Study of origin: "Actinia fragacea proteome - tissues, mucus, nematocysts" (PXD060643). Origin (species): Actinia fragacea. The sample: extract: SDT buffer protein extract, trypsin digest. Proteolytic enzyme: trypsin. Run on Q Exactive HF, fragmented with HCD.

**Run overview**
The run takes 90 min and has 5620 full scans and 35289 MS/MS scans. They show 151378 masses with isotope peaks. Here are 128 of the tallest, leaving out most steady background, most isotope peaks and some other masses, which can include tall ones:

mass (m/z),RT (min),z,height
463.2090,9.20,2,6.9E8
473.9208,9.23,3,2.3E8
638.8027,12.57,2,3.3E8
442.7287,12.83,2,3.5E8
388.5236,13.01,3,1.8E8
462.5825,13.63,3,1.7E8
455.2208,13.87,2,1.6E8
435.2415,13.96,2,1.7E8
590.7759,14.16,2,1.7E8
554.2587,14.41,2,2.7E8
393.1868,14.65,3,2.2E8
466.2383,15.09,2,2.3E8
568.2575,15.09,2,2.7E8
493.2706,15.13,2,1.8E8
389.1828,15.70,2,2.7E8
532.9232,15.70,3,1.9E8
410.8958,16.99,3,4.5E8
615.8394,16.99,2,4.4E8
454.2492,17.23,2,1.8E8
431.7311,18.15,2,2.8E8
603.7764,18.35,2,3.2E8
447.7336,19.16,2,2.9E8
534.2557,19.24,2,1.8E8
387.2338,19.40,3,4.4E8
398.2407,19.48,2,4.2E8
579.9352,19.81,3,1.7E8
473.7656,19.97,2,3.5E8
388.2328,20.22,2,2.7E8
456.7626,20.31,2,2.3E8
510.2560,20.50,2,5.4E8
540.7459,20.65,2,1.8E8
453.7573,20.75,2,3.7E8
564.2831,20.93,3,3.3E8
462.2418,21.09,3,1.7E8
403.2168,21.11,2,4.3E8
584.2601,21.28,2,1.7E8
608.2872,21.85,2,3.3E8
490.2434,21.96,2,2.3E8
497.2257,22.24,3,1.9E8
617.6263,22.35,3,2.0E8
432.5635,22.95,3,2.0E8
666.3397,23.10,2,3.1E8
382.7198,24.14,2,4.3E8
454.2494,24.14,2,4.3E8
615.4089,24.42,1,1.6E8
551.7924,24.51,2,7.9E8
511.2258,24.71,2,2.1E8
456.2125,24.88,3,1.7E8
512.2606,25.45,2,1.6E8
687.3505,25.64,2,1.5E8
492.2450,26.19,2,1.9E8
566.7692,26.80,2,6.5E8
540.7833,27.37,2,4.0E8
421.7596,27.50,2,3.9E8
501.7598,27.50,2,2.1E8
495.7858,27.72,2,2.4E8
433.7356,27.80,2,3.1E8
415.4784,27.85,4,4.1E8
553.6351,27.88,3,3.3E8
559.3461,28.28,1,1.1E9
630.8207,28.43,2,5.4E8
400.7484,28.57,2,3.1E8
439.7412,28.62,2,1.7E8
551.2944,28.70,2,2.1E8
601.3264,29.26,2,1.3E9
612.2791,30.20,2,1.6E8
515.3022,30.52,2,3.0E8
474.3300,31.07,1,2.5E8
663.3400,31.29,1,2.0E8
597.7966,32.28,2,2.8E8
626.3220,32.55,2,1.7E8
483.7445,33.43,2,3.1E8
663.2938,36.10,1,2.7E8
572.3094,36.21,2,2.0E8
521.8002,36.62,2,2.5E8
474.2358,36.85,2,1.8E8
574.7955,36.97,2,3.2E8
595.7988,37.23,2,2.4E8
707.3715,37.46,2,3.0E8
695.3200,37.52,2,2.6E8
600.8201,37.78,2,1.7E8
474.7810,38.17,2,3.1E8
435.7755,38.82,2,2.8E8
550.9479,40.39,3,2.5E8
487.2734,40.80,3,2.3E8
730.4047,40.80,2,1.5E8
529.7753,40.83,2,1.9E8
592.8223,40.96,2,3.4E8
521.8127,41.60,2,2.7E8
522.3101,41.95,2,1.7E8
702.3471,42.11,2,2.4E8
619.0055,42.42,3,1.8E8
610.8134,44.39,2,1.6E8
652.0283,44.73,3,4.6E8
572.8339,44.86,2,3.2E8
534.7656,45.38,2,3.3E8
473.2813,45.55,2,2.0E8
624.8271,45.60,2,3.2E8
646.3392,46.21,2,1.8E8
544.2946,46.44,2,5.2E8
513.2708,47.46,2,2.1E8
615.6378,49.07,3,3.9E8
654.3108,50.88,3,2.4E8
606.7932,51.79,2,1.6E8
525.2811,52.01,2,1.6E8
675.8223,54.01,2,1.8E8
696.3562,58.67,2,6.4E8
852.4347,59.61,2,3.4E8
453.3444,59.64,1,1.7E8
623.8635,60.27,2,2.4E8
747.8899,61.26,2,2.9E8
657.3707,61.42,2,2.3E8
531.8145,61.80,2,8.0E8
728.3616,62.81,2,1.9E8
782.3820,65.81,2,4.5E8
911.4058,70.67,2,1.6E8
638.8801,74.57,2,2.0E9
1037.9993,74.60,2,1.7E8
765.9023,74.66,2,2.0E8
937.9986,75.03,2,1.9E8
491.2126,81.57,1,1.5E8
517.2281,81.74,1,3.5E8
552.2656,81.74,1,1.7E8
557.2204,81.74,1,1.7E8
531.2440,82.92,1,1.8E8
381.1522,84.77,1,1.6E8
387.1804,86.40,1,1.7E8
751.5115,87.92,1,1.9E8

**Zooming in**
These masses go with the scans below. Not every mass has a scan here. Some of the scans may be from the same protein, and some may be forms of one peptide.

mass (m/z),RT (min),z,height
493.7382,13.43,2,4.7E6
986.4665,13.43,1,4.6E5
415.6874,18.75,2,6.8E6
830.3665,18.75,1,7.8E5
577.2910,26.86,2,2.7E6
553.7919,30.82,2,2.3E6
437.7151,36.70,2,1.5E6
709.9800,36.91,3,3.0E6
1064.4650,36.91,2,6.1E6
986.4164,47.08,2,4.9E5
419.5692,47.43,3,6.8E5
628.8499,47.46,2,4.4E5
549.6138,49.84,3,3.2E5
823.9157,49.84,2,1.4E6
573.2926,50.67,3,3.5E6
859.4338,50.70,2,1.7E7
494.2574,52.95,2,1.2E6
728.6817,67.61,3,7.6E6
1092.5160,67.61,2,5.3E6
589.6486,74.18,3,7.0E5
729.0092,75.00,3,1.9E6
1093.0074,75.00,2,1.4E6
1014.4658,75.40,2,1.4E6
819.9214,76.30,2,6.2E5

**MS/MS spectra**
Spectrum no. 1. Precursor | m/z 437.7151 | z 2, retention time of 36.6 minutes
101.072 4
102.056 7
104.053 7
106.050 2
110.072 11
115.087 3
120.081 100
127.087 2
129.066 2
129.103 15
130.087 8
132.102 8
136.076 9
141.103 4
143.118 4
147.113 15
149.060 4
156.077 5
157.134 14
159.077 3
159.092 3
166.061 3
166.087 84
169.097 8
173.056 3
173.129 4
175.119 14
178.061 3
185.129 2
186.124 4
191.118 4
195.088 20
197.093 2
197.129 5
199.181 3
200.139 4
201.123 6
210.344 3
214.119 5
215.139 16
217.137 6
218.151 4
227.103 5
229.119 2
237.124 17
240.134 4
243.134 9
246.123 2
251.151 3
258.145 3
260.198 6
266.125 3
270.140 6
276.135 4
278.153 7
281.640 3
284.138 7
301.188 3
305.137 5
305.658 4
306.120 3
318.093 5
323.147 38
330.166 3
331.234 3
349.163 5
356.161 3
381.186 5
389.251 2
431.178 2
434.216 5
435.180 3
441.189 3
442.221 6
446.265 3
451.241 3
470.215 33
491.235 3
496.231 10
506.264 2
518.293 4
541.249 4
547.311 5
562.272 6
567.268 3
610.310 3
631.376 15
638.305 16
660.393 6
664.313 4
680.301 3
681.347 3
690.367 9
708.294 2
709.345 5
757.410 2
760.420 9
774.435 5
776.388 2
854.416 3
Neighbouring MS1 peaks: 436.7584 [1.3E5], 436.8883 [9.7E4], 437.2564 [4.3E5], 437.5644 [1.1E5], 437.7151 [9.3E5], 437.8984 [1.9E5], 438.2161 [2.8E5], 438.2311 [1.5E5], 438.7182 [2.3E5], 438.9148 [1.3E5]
Top hit: GHQFPAAF
P(correct): 98%
Identified fragments: 101.072: imm(Q), 110.072: imm(H), 120.081: imm(F), 141.103: int. PA-28, 166.087: y1, 169.097: int. PA, 195.088: b2, 237.124: y2, 240.134: int. PAA, 266.125: int. HQ, 276.135: int. QF, 284.138: b5(2+), 305.137: b3-18, 306.120: b3-17, 323.147: b3, 442.221: a4, 470.215: b4, 567.268: b5, 610.310: a6, 638.305: b6, 681.347: a7, 709.345: b7

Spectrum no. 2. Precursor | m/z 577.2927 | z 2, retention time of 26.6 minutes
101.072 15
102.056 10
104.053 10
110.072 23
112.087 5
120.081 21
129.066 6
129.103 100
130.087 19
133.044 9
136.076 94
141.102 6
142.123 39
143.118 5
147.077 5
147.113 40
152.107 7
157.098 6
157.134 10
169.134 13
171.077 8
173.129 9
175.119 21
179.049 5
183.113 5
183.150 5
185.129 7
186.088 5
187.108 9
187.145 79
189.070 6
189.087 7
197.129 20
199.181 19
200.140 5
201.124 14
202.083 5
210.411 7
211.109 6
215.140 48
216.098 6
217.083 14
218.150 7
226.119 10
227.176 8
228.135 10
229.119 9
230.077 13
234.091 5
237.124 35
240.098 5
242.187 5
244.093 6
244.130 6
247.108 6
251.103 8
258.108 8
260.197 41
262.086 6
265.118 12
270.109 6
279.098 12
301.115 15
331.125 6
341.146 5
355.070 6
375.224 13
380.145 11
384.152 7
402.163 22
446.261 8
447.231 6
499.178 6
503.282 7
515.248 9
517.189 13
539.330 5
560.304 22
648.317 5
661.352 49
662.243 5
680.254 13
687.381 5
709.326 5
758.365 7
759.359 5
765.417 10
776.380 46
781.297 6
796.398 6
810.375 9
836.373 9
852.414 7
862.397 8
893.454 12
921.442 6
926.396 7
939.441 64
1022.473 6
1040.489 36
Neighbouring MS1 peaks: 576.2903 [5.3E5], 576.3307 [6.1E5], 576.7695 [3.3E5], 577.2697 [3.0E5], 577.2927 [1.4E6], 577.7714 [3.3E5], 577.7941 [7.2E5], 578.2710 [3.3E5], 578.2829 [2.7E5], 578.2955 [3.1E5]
Top hit: ITYDTGGADIK
P(correct): 99%
Identified fragments: 101.072: int. GA-28, 129.066: int. GA, 129.103: y1-18, 130.087: y1-17, 136.076: imm(Y), 147.113: y1, 186.088: int. GGA, 187.145: a2, 189.087: int. DT-28, 197.129: b2-18, 201.124: int. DI-28, 215.140: b2, 216.098: int. TGG, 217.083: int. DT, 229.119: int. DI, 237.124: int. TY-28, 242.187: y2-18, 244.093: int. GAD, 247.108: int. TY-18, 251.103: int. YD-28, 260.197: y2, 265.118: int. TY, 279.098: int. YD, 301.115: int. GGAD, 331.125: int. DTGG, 375.224: y3, 380.145: int. TYD, 446.261: y4, 503.282: y5, 560.304: y6, 661.352: y7, 758.365: y8-18, 759.359: y8-17, 776.380: y8, 939.441: y9, 1022.473: y10-18, 1040.489: y10

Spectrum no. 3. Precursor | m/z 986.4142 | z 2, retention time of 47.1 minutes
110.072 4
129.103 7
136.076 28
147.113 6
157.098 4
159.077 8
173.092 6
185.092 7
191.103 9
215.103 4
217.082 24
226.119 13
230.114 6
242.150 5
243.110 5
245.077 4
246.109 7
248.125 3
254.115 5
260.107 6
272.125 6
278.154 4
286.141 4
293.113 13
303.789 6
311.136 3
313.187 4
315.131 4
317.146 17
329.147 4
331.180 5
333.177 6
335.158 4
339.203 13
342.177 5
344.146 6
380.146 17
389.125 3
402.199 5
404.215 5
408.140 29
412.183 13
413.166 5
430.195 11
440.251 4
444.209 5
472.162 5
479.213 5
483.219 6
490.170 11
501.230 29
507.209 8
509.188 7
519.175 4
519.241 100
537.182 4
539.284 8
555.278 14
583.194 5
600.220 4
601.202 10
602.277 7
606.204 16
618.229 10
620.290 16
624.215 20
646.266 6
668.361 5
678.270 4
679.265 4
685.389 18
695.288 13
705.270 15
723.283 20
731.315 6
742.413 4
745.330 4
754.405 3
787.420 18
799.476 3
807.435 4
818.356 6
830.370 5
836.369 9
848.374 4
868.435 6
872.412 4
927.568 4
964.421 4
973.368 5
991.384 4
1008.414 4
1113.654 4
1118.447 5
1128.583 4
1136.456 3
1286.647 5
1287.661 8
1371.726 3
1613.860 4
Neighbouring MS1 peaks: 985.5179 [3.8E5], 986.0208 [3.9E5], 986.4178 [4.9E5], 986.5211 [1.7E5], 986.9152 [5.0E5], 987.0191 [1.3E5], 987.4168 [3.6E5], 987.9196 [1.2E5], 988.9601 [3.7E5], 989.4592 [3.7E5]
Top hit: SEYEDVLQC(cam)NNTPSSGTA
P(correct): 99%
Identified fragments: 136.076: imm(Y), 157.098: int. PS-28, 159.077: int. GT, 173.092: y2-18, 185.092: int. PS, 191.103: y2, 215.103: int. DV, 217.082: b2, 230.114: y3-18, 242.150: int. LQ, 245.077: int. ED, 246.109: int. SGT, 248.125: y3, 254.115: int. PSS-18, 272.125: int. PSS, 286.141: int. TPS, 293.113: int. EY, 317.146: y4-18, 329.147: int. PSSG, 335.158: y4, 344.146: int. EDV, 380.146: b3, 389.125: int. C(cam)NN, 408.140: int. YED, 430.195: int. PSSGT, 490.170: int. C(cam)NNT, 501.230: y6-18, 507.209: int. YEDV, 509.188: b4, 519.241: y6, 537.182: int. EYED, 602.277: y7-18, 606.204: b5-18, 620.290: y7, 624.215: b5, 695.288: a6, 705.270: b6-18, 723.283: b6, 818.356: b7-18, 830.370: y9-18, 836.369: b7, 848.374: y9, 964.421: b8, 991.384: y10-17, 1008.414: y10, 1118.447: y11-18, 1136.456: y11

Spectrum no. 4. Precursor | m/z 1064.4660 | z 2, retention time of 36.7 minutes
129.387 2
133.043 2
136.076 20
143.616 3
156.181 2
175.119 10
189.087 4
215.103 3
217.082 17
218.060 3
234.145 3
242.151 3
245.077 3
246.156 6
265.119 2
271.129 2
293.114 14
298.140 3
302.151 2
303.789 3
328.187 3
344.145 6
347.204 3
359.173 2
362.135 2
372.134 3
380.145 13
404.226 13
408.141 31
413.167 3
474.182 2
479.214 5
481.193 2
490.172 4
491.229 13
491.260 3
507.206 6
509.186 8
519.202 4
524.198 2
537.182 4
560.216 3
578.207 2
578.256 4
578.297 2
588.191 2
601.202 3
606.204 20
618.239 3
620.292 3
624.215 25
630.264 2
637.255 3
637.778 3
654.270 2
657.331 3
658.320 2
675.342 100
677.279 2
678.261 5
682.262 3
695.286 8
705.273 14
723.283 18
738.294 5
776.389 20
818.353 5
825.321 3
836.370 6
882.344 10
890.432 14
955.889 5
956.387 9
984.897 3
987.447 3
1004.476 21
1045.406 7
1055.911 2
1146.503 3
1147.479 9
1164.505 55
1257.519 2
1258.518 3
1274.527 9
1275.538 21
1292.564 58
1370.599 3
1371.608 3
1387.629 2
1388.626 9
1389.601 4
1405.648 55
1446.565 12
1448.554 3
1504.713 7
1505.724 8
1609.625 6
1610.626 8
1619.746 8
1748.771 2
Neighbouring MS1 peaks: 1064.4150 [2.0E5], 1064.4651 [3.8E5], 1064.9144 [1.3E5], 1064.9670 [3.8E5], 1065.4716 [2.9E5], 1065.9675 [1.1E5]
Relative to scan 3, this peptide measures about 156.10 Da heavier. Recurring here: scan 3's b2, b3, b4, b5, b6 and b7. Moved by the same mass: that scan's y2 to 347.204 (y3 here), y3 to 404.226 (y4 here), y4 to 491.260 (y5 here), y6 to 675.342 (y7 here), y7 to 776.389 (y8 here).
Top hit: SEYEDVLQC(cam)NNTPSSGTAR
P(correct): 99%
Identified fragments: 133.043: imm(C(cam)), 136.076: imm(Y), 175.119: y1, 189.087: a2, 215.103: int. DV, 217.082: b2, 242.151: int. LQ, 245.077: int. ED, 246.156: y2, 265.119: int. EY-28, 293.114: int. EY, 328.187: int. DVL, 344.145: int. EDV, 347.204: y3, 362.135: b3-18, 380.145: b3, 404.226: y4, 408.141: int. YED, 481.193: a4, 490.172: int. C(cam)NNT, 491.260: y5, 507.206: int. YEDV, 509.186: b4, 537.182: int. EYED, 606.204: b5-18, 624.215: b5, 637.778: y12-18(2+), 657.331: y7-18, 658.320: y7-17, 675.342: y7, 695.286: a6, 705.273: b6-18, 723.283: b6, 776.389: y8, 818.353: b7-18, 836.370: b7, 890.432: y9, 987.447: y10-17, 1004.476: y10, 1146.503: y11-18, 1147.479: y11-17, 1164.505: y11, 1275.538: y12-17, 1292.564: y12, 1387.629: y13-18, 1388.626: y13-17, 1405.648: y13, 1504.713: y14, 1505.724: y14 iso1, 1619.746: y15

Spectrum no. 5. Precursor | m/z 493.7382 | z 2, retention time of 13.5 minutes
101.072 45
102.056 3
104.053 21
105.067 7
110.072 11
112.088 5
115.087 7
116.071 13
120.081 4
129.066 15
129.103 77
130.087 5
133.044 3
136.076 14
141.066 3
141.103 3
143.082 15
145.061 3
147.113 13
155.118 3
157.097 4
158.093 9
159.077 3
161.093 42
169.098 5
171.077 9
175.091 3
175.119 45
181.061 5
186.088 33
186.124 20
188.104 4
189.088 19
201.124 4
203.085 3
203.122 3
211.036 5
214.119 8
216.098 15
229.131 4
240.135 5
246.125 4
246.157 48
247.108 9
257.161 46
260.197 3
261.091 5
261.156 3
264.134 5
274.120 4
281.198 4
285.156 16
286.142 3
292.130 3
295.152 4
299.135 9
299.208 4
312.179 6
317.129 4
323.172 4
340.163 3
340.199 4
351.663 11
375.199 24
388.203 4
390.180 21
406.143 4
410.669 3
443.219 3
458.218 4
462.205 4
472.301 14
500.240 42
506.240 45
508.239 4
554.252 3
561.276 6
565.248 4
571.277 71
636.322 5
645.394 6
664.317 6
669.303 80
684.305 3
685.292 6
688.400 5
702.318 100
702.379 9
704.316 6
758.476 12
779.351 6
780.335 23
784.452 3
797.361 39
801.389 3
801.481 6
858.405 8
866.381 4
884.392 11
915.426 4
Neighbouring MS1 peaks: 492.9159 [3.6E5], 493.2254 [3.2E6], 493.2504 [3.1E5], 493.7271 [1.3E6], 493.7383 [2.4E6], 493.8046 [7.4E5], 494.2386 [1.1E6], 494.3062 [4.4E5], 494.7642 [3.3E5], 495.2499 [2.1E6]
Top hit: AGGVMAGMHR
P(correct): 99%
Identified fragments: 101.072: a2, 104.053: imm(M), 110.072: imm(H), 112.088: imm(R-17), 129.066: b2, 158.093: a3, 175.119: y1, 186.088: b3, 214.119: int. GGV, 257.161: a4, 285.156: b4, 286.142: y5(2+), 295.152: y2-17, 312.179: y2, 351.663: y6(2+), 443.219: y3, 458.218: y9(2+), 500.240: y4, 554.252: y5-17, 571.277: y5, 685.292: y6-17, 702.318: y6, 801.389: y7, 858.405: y8, 915.426: y9

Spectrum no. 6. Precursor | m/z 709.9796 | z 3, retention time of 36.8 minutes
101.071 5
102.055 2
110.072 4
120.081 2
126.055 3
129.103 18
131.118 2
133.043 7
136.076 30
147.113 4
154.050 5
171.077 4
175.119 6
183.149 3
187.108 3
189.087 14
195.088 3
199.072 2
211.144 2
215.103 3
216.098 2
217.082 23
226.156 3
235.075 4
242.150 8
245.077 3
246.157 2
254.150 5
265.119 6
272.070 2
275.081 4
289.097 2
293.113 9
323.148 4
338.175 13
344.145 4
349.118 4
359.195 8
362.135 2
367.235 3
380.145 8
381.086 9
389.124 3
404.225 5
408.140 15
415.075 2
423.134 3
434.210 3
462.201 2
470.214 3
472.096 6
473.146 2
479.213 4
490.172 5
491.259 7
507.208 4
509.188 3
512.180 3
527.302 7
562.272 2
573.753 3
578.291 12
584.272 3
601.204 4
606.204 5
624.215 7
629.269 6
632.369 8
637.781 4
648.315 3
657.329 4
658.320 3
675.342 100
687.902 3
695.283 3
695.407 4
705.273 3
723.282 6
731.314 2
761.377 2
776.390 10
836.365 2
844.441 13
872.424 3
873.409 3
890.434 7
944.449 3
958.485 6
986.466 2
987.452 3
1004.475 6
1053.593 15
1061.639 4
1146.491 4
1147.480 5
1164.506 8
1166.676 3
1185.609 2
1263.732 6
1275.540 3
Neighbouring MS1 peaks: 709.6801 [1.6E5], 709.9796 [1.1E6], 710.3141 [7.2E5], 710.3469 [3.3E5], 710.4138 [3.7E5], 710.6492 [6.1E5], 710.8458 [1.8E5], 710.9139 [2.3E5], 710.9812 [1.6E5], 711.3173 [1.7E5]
The same neutral mass as scan 4, at another charge and at about the same time. The peaks in common include that scan's y2, y4, y5, y7, y8, y9, y10 and y11.
Top hit: SEYEDVLQC(cam)NNTPSSGTAR
P(correct): 99%
Identified fragments: 101.071: imm(Q), 102.055: imm(E), 133.043: imm(C(cam)), 136.076: imm(Y), 175.119: y1, 187.108: int. DV-28, 189.087: a2, 199.072: b2-18, 215.103: int. DV, 216.098: int. NT, 217.082: b2, 242.150: int. LQ, 245.077: int. ED, 246.157: y2, 265.119: int. EY-28, 275.081: int. C(cam)N, 289.097: int. QC(cam), 293.113: int. EY, 338.175: y7(2+), 344.145: int. EDV, 362.135: b3-18, 380.145: b3, 389.124: int. C(cam)NN, 404.225: y4, 408.140: int. YED, 490.172: int. C(cam)NNT, 491.259: y5, 507.208: int. YEDV, 509.188: b4, 573.753: y11-18(2+), 578.291: y6, 606.204: b5-18, 624.215: b5, 637.781: y12-18(2+), 657.329: y7-18, 658.320: y7-17, 675.342: y7, 705.273: b6-18, 723.282: b6, 776.390: y8, 836.365: b7, 872.424: y9-18, 873.409: y9-17, 890.434: y9, 986.466: y10-18, 987.452: y10-17, 1004.475: y10, 1146.491: y11-18, 1147.480: y11-17, 1164.506: y11, 1275.540: y12-17

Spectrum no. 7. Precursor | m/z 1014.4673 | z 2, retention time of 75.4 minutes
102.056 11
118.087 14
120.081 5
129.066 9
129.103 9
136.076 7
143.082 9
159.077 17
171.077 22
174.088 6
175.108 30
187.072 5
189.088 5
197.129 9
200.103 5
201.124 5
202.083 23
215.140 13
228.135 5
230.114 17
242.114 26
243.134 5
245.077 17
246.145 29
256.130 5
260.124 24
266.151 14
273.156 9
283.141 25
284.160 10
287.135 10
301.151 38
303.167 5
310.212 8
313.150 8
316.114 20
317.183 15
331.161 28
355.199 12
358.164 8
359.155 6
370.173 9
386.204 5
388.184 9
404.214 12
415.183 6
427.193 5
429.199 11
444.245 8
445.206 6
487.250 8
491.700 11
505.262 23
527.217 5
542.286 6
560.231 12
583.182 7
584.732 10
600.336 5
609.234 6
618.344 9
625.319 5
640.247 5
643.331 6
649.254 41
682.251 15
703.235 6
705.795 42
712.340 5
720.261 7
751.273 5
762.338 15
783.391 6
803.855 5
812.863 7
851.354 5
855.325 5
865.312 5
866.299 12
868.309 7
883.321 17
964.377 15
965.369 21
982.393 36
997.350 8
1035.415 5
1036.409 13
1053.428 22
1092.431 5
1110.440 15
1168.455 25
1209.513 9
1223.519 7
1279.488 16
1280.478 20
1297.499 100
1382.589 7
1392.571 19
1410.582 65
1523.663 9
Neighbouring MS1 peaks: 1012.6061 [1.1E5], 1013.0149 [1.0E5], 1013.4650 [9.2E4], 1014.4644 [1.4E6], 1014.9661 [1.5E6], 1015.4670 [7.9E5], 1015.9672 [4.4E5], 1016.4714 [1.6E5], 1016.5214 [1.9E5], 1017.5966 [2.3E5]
Top hit: NSVGSDC(cam)YVADEIITSAAGV
P(correct): 98%
Identified fragments: 102.056: imm(E), 118.087: y1, 129.066: int. AG, 136.076: imm(Y), 143.082: int. AA, 159.077: int. SA, 171.077: int. TS-18, 174.088: a2, 175.108: y2, 187.072: int. AD, 189.088: int. TS, 197.129: int. IT-18, 200.103: int. AAG, 202.083: b2, 215.140: int. IT, 228.135: y3-18, 230.114: int. SAA, 242.114: int. TSA-18, 243.134: int. EI, 245.077: int. DE, 246.145: y3, 260.124: int. TSA, 273.156: a3, 283.141: b3-18, 287.135: int. SAAG, 301.151: b3, 316.114: int. ADE, 317.183: y4, 331.161: int. SVGS, 359.155: int. VGSD, 386.204: y5-18, 404.214: y5, 415.183: int. VADE, 427.193: b5-18, 429.199: int. ADEI, 445.206: b5, 487.250: y6-18, 505.262: y6, 560.231: b6, 600.336: y7-18, 618.344: y7, 703.235: b7-17, 720.261: b7, 855.325: a8, 865.312: b8-18, 866.299: b8-17, 883.321: b8, 964.377: b9-18, 965.369: b9-17, 982.393: b9, 1035.415: b10-18, 1036.409: b10-17, 1053.428: b10, 1168.455: b11, 1279.488: b12-18, 1280.478: b12-17, 1297.499: b12, 1382.589: a13, 1392.571: b13-18, 1410.582: b13, 1523.663: b14

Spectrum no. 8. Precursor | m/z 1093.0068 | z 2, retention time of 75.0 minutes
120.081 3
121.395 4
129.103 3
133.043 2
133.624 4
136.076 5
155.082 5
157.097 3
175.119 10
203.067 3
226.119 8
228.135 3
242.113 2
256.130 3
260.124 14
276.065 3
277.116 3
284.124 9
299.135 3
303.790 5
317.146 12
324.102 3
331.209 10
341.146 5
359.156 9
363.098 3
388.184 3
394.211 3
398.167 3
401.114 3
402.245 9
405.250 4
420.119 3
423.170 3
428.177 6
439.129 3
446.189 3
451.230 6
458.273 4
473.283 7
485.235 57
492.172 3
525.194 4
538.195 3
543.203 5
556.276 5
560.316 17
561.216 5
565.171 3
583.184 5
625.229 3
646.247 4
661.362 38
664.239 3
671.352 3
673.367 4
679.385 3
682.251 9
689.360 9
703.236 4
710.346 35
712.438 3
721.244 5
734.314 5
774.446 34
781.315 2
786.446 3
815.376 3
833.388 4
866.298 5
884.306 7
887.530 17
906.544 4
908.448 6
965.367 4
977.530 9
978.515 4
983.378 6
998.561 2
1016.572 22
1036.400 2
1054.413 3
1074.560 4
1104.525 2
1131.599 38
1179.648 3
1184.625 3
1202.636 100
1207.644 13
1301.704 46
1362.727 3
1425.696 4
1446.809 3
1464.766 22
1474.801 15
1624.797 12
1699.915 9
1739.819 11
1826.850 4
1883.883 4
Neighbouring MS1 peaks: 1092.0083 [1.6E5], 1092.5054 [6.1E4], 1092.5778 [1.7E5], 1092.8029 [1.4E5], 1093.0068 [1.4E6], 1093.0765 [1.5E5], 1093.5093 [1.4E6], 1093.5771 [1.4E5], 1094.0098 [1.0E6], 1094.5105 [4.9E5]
Top hit: N(deam)SVGSDC(cam)YVADEIITSAAGVR
P(correct): 99%
Identified fragments: 129.103: int. VG-28, 133.043: imm(C(cam)), 136.076: imm(Y), 157.097: int. VG, 175.119: y1, 203.067: b2, 228.135: int. AGV, 242.113: int. TSA-18, 260.124: int. TSA, 276.065: int. DC(cam), 284.124: b3-18, 324.102: int. C(cam)Y, 331.209: y3, 341.146: b4-18, 359.156: b4, 363.098: int. SDC(cam), 402.245: y4, 420.119: int. GSDC(cam), 423.170: int. C(cam)YV, 428.177: b5-18, 439.129: int. DC(cam)Y, 446.189: b5, 473.283: y5, 538.195: int. DC(cam)YV, 543.203: b6-18, 560.316: y6, 561.216: b6, 661.362: y7, 703.236: b7-18, 721.244: b7, 774.446: y8, 866.298: b8-18, 884.306: b8, 887.530: y9, 965.367: b9-18, 983.378: b9, 998.561: y10-18, 1016.572: y10, 1036.400: b10-18, 1054.413: b10, 1131.599: y11, 1184.625: y12-18, 1202.636: y12, 1301.704: y13, 1464.766: y14, 1624.797: y15, 1739.819: y16, 1826.850: y17, 1883.883: y18

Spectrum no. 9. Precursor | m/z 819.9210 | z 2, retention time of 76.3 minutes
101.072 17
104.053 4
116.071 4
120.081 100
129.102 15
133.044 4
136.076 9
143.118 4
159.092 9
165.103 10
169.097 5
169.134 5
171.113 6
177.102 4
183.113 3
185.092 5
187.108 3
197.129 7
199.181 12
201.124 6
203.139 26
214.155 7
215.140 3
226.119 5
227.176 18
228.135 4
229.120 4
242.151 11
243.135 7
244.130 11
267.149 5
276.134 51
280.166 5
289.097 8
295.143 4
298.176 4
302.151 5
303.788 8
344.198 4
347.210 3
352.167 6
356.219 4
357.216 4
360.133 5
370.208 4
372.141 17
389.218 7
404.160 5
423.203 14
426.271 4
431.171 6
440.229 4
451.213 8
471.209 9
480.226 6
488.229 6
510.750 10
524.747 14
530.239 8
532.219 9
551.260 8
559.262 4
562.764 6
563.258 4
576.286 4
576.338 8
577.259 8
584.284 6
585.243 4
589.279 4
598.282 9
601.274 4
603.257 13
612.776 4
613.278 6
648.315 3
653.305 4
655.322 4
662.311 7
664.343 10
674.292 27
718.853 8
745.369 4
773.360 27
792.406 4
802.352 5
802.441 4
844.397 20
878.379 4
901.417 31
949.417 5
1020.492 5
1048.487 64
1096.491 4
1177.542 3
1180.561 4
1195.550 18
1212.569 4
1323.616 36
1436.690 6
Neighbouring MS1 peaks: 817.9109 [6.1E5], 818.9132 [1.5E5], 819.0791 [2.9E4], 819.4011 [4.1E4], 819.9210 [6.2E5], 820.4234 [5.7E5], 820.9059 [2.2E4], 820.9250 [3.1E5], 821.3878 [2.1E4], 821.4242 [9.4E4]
Top hit: DKC(cam)GAAAVAGFFQILA
P(correct): 99%
Identified fragments: 101.072: imm(Q), 120.081: imm(F), 133.044: imm(C(cam)), 143.118: int. AV-28, 171.113: int. AV, 199.181: int. IL-28, 203.139: y2, 214.155: int. QI-28, 226.119: b2-18, 227.176: int. IL, 228.135: int. VAG, 242.151: int. QI, 244.130: b2, 267.149: int. FF-28, 276.134: int. FQ, 289.097: int. C(cam)GA, 295.143: int. FF, 352.167: int. GFF, 360.133: int. C(cam)GAA, 389.218: int. FQI, 404.160: b3, 423.203: int. FFQ, 426.271: y4-18, 451.213: b10(2+), 480.226: int. GFFQ, 524.747: b11(2+), 532.219: b5, 585.243: b6-18, 589.279: b12-18(2+), 598.282: b12(2+), 603.257: b6, 653.305: b13-18(2+), 662.311: b13(2+), 674.292: b7, 718.853: b14(2+), 745.369: a8, 773.360: b8, 844.397: b9, 901.417: b10, 1020.492: a11, 1048.487: b11, 1177.542: b12-18, 1195.550: b12, 1323.616: b13, 1436.690: b14

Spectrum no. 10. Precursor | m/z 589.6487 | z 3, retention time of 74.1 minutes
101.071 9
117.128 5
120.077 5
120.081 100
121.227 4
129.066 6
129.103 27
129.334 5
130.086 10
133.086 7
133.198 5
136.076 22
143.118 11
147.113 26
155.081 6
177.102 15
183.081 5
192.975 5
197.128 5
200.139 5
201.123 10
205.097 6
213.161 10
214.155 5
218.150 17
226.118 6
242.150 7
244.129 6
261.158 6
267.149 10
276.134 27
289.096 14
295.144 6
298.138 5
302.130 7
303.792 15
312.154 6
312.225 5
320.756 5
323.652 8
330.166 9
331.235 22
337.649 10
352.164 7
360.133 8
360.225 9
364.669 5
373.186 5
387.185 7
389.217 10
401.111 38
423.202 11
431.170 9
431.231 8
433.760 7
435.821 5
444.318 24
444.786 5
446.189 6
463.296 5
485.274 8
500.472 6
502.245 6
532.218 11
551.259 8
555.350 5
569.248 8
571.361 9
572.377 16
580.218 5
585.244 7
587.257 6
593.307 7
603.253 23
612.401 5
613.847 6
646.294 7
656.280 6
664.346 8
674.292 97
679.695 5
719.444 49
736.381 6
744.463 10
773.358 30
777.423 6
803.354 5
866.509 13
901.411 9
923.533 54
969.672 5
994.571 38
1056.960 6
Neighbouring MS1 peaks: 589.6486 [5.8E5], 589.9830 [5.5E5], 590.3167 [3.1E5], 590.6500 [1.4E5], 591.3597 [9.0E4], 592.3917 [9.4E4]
Relative to scan 9, the neutral mass is about 128.10 Da heavier. Shared peaks include that scan's b2, b5, b6, b7, b8 and b10. Shifted by that mass: that scan's y2 to 331.235 (y3 here).
Top hit: DKC(cam)GAAAVAGFFQILAK
P(correct): 99%
Identified fragments: 101.071: imm(Q), 120.081: imm(F), 129.066: int. GA, 129.103: y1-18, 130.086: y1-17, 147.113: y1, 177.102: int. GF-28, 200.139: y2-18, 201.123: y2-17, 205.097: int. GF, 214.155: int. QI-28, 218.150: y2, 226.118: b2-18, 242.150: int. QI, 244.129: b2, 267.149: int. FF-28, 276.134: int. FQ, 289.096: int. C(cam)GA, 295.144: int. FF, 302.130: b6(2+), 331.235: y3, 337.649: b7(2+), 352.164: int. GFF, 360.133: int. C(cam)GAA, 360.225: y6(2+), 387.185: b8(2+), 389.217: int. FQI, 423.202: int. FFQ, 433.760: y7(2+), 444.318: y4, 532.218: b5, 555.350: y5-17, 572.377: y5, 585.244: b6-18, 603.253: b6, 646.294: a7, 656.280: b7-18, 674.292: b7, 719.444: y6, 773.358: b8, 866.509: y7, 901.411: b10, 923.533: y8, 994.571: y9

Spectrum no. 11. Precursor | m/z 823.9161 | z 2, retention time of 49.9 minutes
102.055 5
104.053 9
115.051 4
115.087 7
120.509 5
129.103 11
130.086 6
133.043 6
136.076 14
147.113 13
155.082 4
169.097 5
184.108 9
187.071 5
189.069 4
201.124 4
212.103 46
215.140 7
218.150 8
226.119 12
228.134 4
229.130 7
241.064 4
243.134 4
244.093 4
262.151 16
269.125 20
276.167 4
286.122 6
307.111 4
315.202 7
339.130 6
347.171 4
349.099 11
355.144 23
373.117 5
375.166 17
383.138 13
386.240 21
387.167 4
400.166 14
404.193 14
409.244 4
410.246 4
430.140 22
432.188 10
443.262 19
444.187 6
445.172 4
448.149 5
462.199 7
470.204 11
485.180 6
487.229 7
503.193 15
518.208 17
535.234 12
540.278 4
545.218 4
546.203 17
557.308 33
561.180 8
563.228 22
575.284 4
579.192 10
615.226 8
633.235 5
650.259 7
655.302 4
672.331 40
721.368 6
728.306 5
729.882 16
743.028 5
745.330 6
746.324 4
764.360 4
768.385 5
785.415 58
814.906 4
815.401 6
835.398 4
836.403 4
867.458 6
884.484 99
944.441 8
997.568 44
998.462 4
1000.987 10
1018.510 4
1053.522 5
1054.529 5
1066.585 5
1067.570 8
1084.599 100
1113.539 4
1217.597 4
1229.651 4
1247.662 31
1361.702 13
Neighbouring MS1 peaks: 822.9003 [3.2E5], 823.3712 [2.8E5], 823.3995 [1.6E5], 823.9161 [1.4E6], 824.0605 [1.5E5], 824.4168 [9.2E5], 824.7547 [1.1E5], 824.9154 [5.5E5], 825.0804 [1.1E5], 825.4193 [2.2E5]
Top hit: MGPNYSIVLDNGPAAK
P(correct): 99%
Identified fragments: 104.053: imm(M), 129.103: y1-18, 130.086: y1-17, 136.076: imm(Y), 147.113: y1, 155.082: int. GP, 169.097: int. PA, 184.108: int. PN-28, 189.069: b2, 201.124: y2-17, 212.103: int. PN, 218.150: y2, 226.119: int. GPA, 269.125: int. GPN, 286.122: b3, 375.166: int. PNY, 383.138: b4-17, 386.240: y4, 400.166: b4, 432.188: int. GPNY, 443.262: y5, 462.199: int. PNYS, 535.234: a5, 540.278: y6-17, 545.218: b5-18, 546.203: b5-17, 557.308: y6, 563.228: b5, 575.284: int. PNYSI, 633.235: b6-17, 650.259: b6, 655.302: y7-17, 672.331: y7, 721.368: y14-17(2+), 729.882: y14(2+), 745.330: b7-18, 746.324: b7-17, 768.385: y8-17, 785.415: y8, 814.906: precursor-18(2+), 815.401: precursor-17(2+), 867.458: y9-17, 884.484: y9, 997.568: y10, 1066.585: y11-18, 1067.570: y11-17, 1084.599: y11, 1229.651: y12-18, 1247.662: y12, 1361.702: y13

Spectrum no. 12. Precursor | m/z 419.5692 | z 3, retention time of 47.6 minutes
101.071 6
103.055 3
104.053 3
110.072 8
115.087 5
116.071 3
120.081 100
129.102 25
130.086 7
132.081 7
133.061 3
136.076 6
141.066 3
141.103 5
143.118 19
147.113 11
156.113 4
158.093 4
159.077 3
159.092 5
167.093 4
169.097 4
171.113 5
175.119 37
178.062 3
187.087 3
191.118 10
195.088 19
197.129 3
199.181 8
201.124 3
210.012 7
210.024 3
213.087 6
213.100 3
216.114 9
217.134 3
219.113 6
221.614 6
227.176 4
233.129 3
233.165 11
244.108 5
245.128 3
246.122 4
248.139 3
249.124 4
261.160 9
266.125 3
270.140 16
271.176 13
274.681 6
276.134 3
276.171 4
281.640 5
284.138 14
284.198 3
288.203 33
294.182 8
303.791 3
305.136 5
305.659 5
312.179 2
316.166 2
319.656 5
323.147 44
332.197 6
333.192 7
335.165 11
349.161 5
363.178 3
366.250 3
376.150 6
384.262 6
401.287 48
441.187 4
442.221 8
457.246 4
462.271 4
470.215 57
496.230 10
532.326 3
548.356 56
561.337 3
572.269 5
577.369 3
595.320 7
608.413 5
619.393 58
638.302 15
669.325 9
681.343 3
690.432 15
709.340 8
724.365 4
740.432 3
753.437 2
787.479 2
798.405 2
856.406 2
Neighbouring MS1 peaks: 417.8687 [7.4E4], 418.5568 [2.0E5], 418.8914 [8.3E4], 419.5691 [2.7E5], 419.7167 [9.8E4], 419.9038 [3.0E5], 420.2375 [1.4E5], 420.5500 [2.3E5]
Relative to scan 1, the neutral mass is about 382.27 Da heavier. Recurring here: scan 1's b2, b3, b4, b5(2+), b6 and b7. Moved by the same mass: that scan's y1 to 548.356 (y4 here), y2 to 619.393 (y5 here).
Top hit: GHQFPAAFLIR
P(correct): 99%
Identified fragments: 101.071: imm(Q), 110.072: imm(H), 120.081: imm(F), 141.103: int. PA-28, 158.093: y1-17, 167.093: a2, 169.097: int. PA, 175.119: y1, 191.118: int. AF-28, 195.088: b2, 199.181: int. LI-28, 217.134: int. FP-28, 219.113: int. AF, 227.176: int. LI, 233.165: int. FL-28, 245.128: int. FP, 248.139: int. QF-28, 261.160: int. FL, 266.125: int. HQ, 271.176: y2-17, 274.681: y4(2+), 276.134: int. QF, 284.138: b5(2+), 288.203: y2, 305.136: b3-18, 316.166: int. FPA, 319.656: b6(2+), 323.147: b3, 332.197: int. AFL, 384.262: y3-17, 401.287: y3, 442.221: a4, 470.215: b4, 548.356: y4, 619.393: y5, 638.302: b6, 681.343: a7, 690.432: y6, 709.340: b7, 787.479: y7, 856.406: b8

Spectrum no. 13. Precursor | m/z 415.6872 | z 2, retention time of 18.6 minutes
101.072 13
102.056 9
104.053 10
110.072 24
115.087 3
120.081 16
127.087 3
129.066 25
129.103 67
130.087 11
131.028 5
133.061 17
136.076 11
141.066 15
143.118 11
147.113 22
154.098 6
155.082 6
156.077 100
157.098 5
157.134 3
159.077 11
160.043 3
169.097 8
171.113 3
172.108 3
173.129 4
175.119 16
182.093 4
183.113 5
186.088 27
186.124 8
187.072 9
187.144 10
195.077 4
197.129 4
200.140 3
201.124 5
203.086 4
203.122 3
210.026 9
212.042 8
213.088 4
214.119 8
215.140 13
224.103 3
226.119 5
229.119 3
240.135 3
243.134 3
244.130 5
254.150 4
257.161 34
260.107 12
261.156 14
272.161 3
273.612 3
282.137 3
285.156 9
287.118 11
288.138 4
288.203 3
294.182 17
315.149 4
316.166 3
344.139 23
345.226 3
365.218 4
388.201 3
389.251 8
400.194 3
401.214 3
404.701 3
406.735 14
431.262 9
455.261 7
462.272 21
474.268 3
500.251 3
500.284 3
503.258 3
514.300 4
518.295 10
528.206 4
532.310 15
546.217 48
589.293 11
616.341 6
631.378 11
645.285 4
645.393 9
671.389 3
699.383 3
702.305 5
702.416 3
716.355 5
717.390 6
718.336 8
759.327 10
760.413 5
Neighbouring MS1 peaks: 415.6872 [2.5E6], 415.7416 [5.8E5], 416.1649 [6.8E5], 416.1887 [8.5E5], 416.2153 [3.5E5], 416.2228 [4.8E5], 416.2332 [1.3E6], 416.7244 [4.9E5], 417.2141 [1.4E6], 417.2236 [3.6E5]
Against scan 5, this peptide measures about 156.10 Da lighter. Recurring here: scan 5's b2, b3 and b4. Moved by the same mass, divided by the ion's charge: scan 5's y2 to 156.077 (y1 here), y3 to 287.118 (y2 here), y4 to 344.139 (y3 here), y6 to 546.217 (y5 here), y6(2+) to 273.612 (y5(2+) here).
Top hit: AGGVMAGMH
P(correct): 99%
Identified fragments: 101.072: a2, 104.053: imm(M), 110.072: imm(H), 129.066: b2, 156.077: y1, 186.088: b3, 214.119: int. GGV, 257.161: a4, 260.107: int. MAG, 273.612: y5(2+), 285.156: b4, 287.118: y2, 288.138: int. GVM, 344.139: y3, 546.217: y5, 645.285: y6, 702.305: y7, 759.327: y8

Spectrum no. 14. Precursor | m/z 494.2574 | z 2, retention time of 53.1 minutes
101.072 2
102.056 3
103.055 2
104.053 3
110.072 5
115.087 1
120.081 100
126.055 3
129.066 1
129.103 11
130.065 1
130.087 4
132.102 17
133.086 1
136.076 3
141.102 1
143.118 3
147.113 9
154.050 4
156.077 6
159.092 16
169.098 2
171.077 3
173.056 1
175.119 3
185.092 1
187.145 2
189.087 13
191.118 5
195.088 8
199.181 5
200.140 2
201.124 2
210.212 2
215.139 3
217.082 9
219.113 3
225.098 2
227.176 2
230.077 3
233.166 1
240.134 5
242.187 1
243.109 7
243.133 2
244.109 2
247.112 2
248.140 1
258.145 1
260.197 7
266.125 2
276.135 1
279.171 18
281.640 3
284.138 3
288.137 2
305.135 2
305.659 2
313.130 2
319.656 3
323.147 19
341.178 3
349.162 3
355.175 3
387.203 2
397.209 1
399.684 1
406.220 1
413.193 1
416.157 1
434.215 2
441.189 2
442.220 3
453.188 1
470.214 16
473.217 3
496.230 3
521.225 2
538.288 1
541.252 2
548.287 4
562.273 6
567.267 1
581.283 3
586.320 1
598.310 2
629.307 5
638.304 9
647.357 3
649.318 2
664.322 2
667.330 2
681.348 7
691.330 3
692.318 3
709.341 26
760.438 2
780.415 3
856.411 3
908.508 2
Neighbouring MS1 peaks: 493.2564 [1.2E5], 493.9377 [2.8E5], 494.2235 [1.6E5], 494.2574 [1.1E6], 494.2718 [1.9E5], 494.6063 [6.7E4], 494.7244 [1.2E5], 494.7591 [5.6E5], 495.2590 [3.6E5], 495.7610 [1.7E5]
Relative to scan 1, the neutral mass is about 113.08 Da heavier. Recurring here: that scan's b2, b3, b4, b5, b5(2+), b6 and b7. Shifted by that mass: scan 1's y1 to 279.171 (y2 here).
Top hit: GHQFPAAFL
P(correct): 99%
Identified fragments: 101.072: imm(Q), 110.072: imm(H), 120.081: imm(F), 132.102: y1, 141.102: int. PA-28, 169.098: int. PA, 191.118: int. AF-28, 195.088: b2, 219.113: int. AF, 240.134: int. PAA, 248.140: int. QF-28, 266.125: int. HQ, 276.135: int. QF, 279.171: y2, 284.138: b5(2+), 305.135: b3-18, 319.656: b6(2+), 323.147: b3, 355.175: b7(2+), 387.203: int. FPAA, 413.193: int. HQF, 442.220: a4, 453.188: b4-17, 470.214: b4, 567.267: b5, 638.304: b6, 681.348: a7, 691.330: b7-18, 692.318: b7-17, 709.341: b7, 856.411: b8

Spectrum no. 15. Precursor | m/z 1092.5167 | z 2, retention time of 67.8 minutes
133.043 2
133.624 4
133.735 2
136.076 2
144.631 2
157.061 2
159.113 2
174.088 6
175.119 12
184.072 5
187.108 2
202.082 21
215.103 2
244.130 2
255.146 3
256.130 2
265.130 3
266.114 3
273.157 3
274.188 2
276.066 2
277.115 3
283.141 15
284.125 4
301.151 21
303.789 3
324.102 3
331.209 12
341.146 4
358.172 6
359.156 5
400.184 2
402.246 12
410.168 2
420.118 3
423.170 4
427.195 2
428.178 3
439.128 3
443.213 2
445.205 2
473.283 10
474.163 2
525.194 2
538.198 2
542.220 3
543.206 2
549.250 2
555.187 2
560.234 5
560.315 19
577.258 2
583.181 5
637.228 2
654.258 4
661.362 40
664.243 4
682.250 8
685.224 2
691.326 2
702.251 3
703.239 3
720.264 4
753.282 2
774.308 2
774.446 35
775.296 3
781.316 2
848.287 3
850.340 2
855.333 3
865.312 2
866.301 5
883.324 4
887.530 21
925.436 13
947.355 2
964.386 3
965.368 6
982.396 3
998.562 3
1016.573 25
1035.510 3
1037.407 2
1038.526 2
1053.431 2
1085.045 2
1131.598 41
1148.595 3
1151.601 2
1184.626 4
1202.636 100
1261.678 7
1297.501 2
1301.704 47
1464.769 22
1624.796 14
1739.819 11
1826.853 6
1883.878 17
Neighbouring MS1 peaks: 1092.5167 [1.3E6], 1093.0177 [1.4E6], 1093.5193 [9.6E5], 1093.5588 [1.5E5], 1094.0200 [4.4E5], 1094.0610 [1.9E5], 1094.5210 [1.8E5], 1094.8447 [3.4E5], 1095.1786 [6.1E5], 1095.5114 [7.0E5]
Relative to scan 8, this peptide measures about 0.98 Da lighter. Recurring here: that scan's y11, y12, y13, y14, y15, y16, y17 and y18. Shifted by that mass: that scan's b2 to 202.082, b4 to 358.172, b5 to 445.205, b6 to 560.234, b7 to 720.264.
Top hit: NSVGSDC(cam)YVADEIITSAAGVR
P(correct): 99%
Identified fragments: 133.043: imm(C(cam)), 136.076: imm(Y), 159.113: int. SV-28, 174.088: a2, 175.119: y1, 184.072: b2-18, 187.108: int. SV, 202.082: b2, 244.130: int. SVG, 273.157: a3, 274.188: y2, 276.066: int. DC(cam), 283.141: b3-18, 284.125: b3-17, 301.151: b3, 324.102: int. C(cam)Y, 331.209: y3, 341.146: b4-17, 358.172: b4, 359.156: int. VGSD, 402.246: y4, 420.118: int. GSDC(cam), 423.170: int. C(cam)YV, 427.195: b5-18, 428.178: b5-17, 439.128: int. DC(cam)Y, 445.205: b5, 473.283: y5, 538.198: int. DC(cam)YV, 542.220: b6-18, 543.206: b6-17, 560.234: b6, 560.315: y6, 661.362: y7, 702.251: b7-18, 703.239: b7-17, 720.264: b7, 774.446: y8, 855.333: a8, 865.312: b8-18, 866.301: b8-17, 883.324: b8, 887.530: y9, 964.386: b9-18, 965.368: b9-17, 982.396: b9, 998.562: y10-18, 1016.573: y10, 1053.431: b10, 1131.598: y11, 1184.626: y12-18, 1202.636: y12, 1297.501: b12, 1301.704: y13, 1464.769: y14, 1624.796: y15, 1739.819: y16, 1826.853: y17, 1883.878: y18

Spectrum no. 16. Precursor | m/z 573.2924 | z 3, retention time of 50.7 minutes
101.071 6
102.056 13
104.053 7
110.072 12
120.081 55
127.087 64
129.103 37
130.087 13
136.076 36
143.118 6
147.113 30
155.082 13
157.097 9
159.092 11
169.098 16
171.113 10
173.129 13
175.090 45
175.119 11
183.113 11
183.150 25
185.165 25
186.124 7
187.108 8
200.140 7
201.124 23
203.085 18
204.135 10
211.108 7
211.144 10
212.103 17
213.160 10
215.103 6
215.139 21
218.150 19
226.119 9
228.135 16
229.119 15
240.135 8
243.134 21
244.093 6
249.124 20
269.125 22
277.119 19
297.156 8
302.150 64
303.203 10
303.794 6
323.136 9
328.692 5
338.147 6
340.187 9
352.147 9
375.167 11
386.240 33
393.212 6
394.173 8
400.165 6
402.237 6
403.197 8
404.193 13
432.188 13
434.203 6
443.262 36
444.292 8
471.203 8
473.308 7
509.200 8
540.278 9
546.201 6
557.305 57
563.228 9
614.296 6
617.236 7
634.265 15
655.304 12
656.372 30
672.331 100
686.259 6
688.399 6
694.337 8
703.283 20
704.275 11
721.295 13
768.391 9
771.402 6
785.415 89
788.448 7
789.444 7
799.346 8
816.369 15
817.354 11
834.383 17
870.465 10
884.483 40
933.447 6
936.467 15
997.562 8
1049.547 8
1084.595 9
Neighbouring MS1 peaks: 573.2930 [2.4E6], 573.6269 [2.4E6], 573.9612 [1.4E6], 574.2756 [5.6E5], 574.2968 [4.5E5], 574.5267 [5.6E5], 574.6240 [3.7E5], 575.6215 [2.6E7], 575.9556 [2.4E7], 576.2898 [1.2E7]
Compared with scan 11, this peptide measures about 71.04 Da heavier. Recurring here: scan 11's y4, y5, y6, y7, y8, y9, y10 and y11. Shifted by that mass: scan 11's b4 to 471.203 (b5 here), b5 to 634.265 (b6 here), b6 to 721.295 (b7 here).
Top hit: AMGPNYSIVLDNGPAAK
P(correct): 99%
Identified fragments: 104.053: imm(M), 127.087: int. GP-28, 129.103: y1-18, 130.087: y1-17, 136.076: imm(Y), 147.113: y1, 155.082: int. GP, 169.098: int. PA, 175.090: a2, 185.165: int. IV-28, 200.140: y2-18, 201.124: y2-17, 203.085: b2, 212.103: int. PN, 213.160: int. IV, 218.150: y2, 226.119: int. GPA, 229.119: int. LD, 240.135: int. PAA, 269.125: int. GPN, 297.156: int. GPAA, 375.167: int. PNY, 386.240: y4, 393.212: y8(2+), 400.165: int. MGPN, 432.188: int. GPNY, 443.262: y5, 471.203: b5, 540.278: y6-17, 557.305: y6, 617.236: b6-17, 634.265: b6, 655.304: y7-17, 672.331: y7, 703.283: b7-18, 704.275: b7-17, 721.295: b7, 768.391: y8-17, 785.415: y8, 816.369: b8-18, 817.354: b8-17, 834.383: b8, 884.483: y9, 933.447: b9, 997.562: y10, 1084.595: y11

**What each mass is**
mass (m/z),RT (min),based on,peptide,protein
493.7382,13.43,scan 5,AGGVMAGMHR,Aminopeptidase W07G4.4 (A0A6P8IMG4)
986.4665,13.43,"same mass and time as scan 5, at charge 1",AGGVMAGMHR,Aminopeptidase W07G4.4 (A0A6P8IMG4)
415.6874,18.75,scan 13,AGGVMAGMH,Aminopeptidase W07G4.4 (A0A6P8IMG4)
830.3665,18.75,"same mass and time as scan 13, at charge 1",AGGVMAGMH,Aminopeptidase W07G4.4 (A0A6P8IMG4)
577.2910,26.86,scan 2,ITYDTGGADIK,Aminopeptidase W07G4.4 (A0A6P8IMG4)
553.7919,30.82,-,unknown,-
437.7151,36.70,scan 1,GHQFPAAF,Aminopeptidase W07G4.4 (A0A6P8IMG4)
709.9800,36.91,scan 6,SEYEDVLQC(cam)NNTPSSGTAR,Aminopeptidase W07G4.4 (A0A6P8IMG4)
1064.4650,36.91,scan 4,SEYEDVLQC(cam)NNTPSSGTAR,Aminopeptidase W07G4.4 (A0A6P8IMG4)
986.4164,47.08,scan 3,SEYEDVLQC(cam)NNTPSSGTA,Aminopeptidase W07G4.4 (A0A6P8IMG4)
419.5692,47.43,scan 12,GHQFPAAFLIR,Aminopeptidase W07G4.4 (A0A6P8IMG4)
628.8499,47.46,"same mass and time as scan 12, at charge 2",GHQFPAAFLIR,Aminopeptidase W07G4.4 (A0A6P8IMG4)
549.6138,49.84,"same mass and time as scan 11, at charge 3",MGPNYSIVLDNGPAAK,Aminopeptidase W07G4.4 (A0A6P8IMG4)
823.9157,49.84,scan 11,MGPNYSIVLDNGPAAK,Aminopeptidase W07G4.4 (A0A6P8IMG4)
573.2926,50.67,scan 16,AMGPNYSIVLDNGPAAK,Aminopeptidase W07G4.4 (A0A6P8IMG4)
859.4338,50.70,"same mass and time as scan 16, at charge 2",AMGPNYSIVLDNGPAAK,Aminopeptidase W07G4.4 (A0A6P8IMG4)
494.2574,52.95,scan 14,GHQFPAAFL,Aminopeptidase W07G4.4 (A0A6P8IMG4)
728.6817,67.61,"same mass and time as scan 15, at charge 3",NSVGSDC(cam)YVADEIITSAAGVR,Aminopeptidase W07G4.4 (A0A6P8IMG4)
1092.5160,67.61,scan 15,NSVGSDC(cam)YVADEIITSAAGVR,Aminopeptidase W07G4.4 (A0A6P8IMG4)
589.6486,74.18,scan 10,DKC(cam)GAAAVAGFFQILAK,Aminopeptidase W07G4.4 (A0A6P8IMG4)
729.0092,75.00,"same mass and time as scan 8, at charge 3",N(deam)SVGSDC(cam)YVADEIITSAAGVR,Aminopeptidase W07G4.4 (A0A6P8IMG4)
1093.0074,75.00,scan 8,N(deam)SVGSDC(cam)YVADEIITSAAGVR,Aminopeptidase W07G4.4 (A0A6P8IMG4)
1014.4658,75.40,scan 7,NSVGSDC(cam)YVADEIITSAAGV,Aminopeptidase W07G4.4 (A0A6P8IMG4)
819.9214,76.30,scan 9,DKC(cam)GAAAVAGFFQILA,Aminopeptidase W07G4.4 (A0A6P8IMG4)

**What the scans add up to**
- Scans 1, 2, 3, 4, 5, 6, 7, 8, 9, 10, 11, 12, 13, 14, 15 and 16: 14 peptides of Aminopeptidase W07G4.4 (LOC116302420, A0A6P8IMG4, Actinia tenebrosa). These scans cover residues 264-301, 318-338, 384-400 and 435-464 of its 514 residues.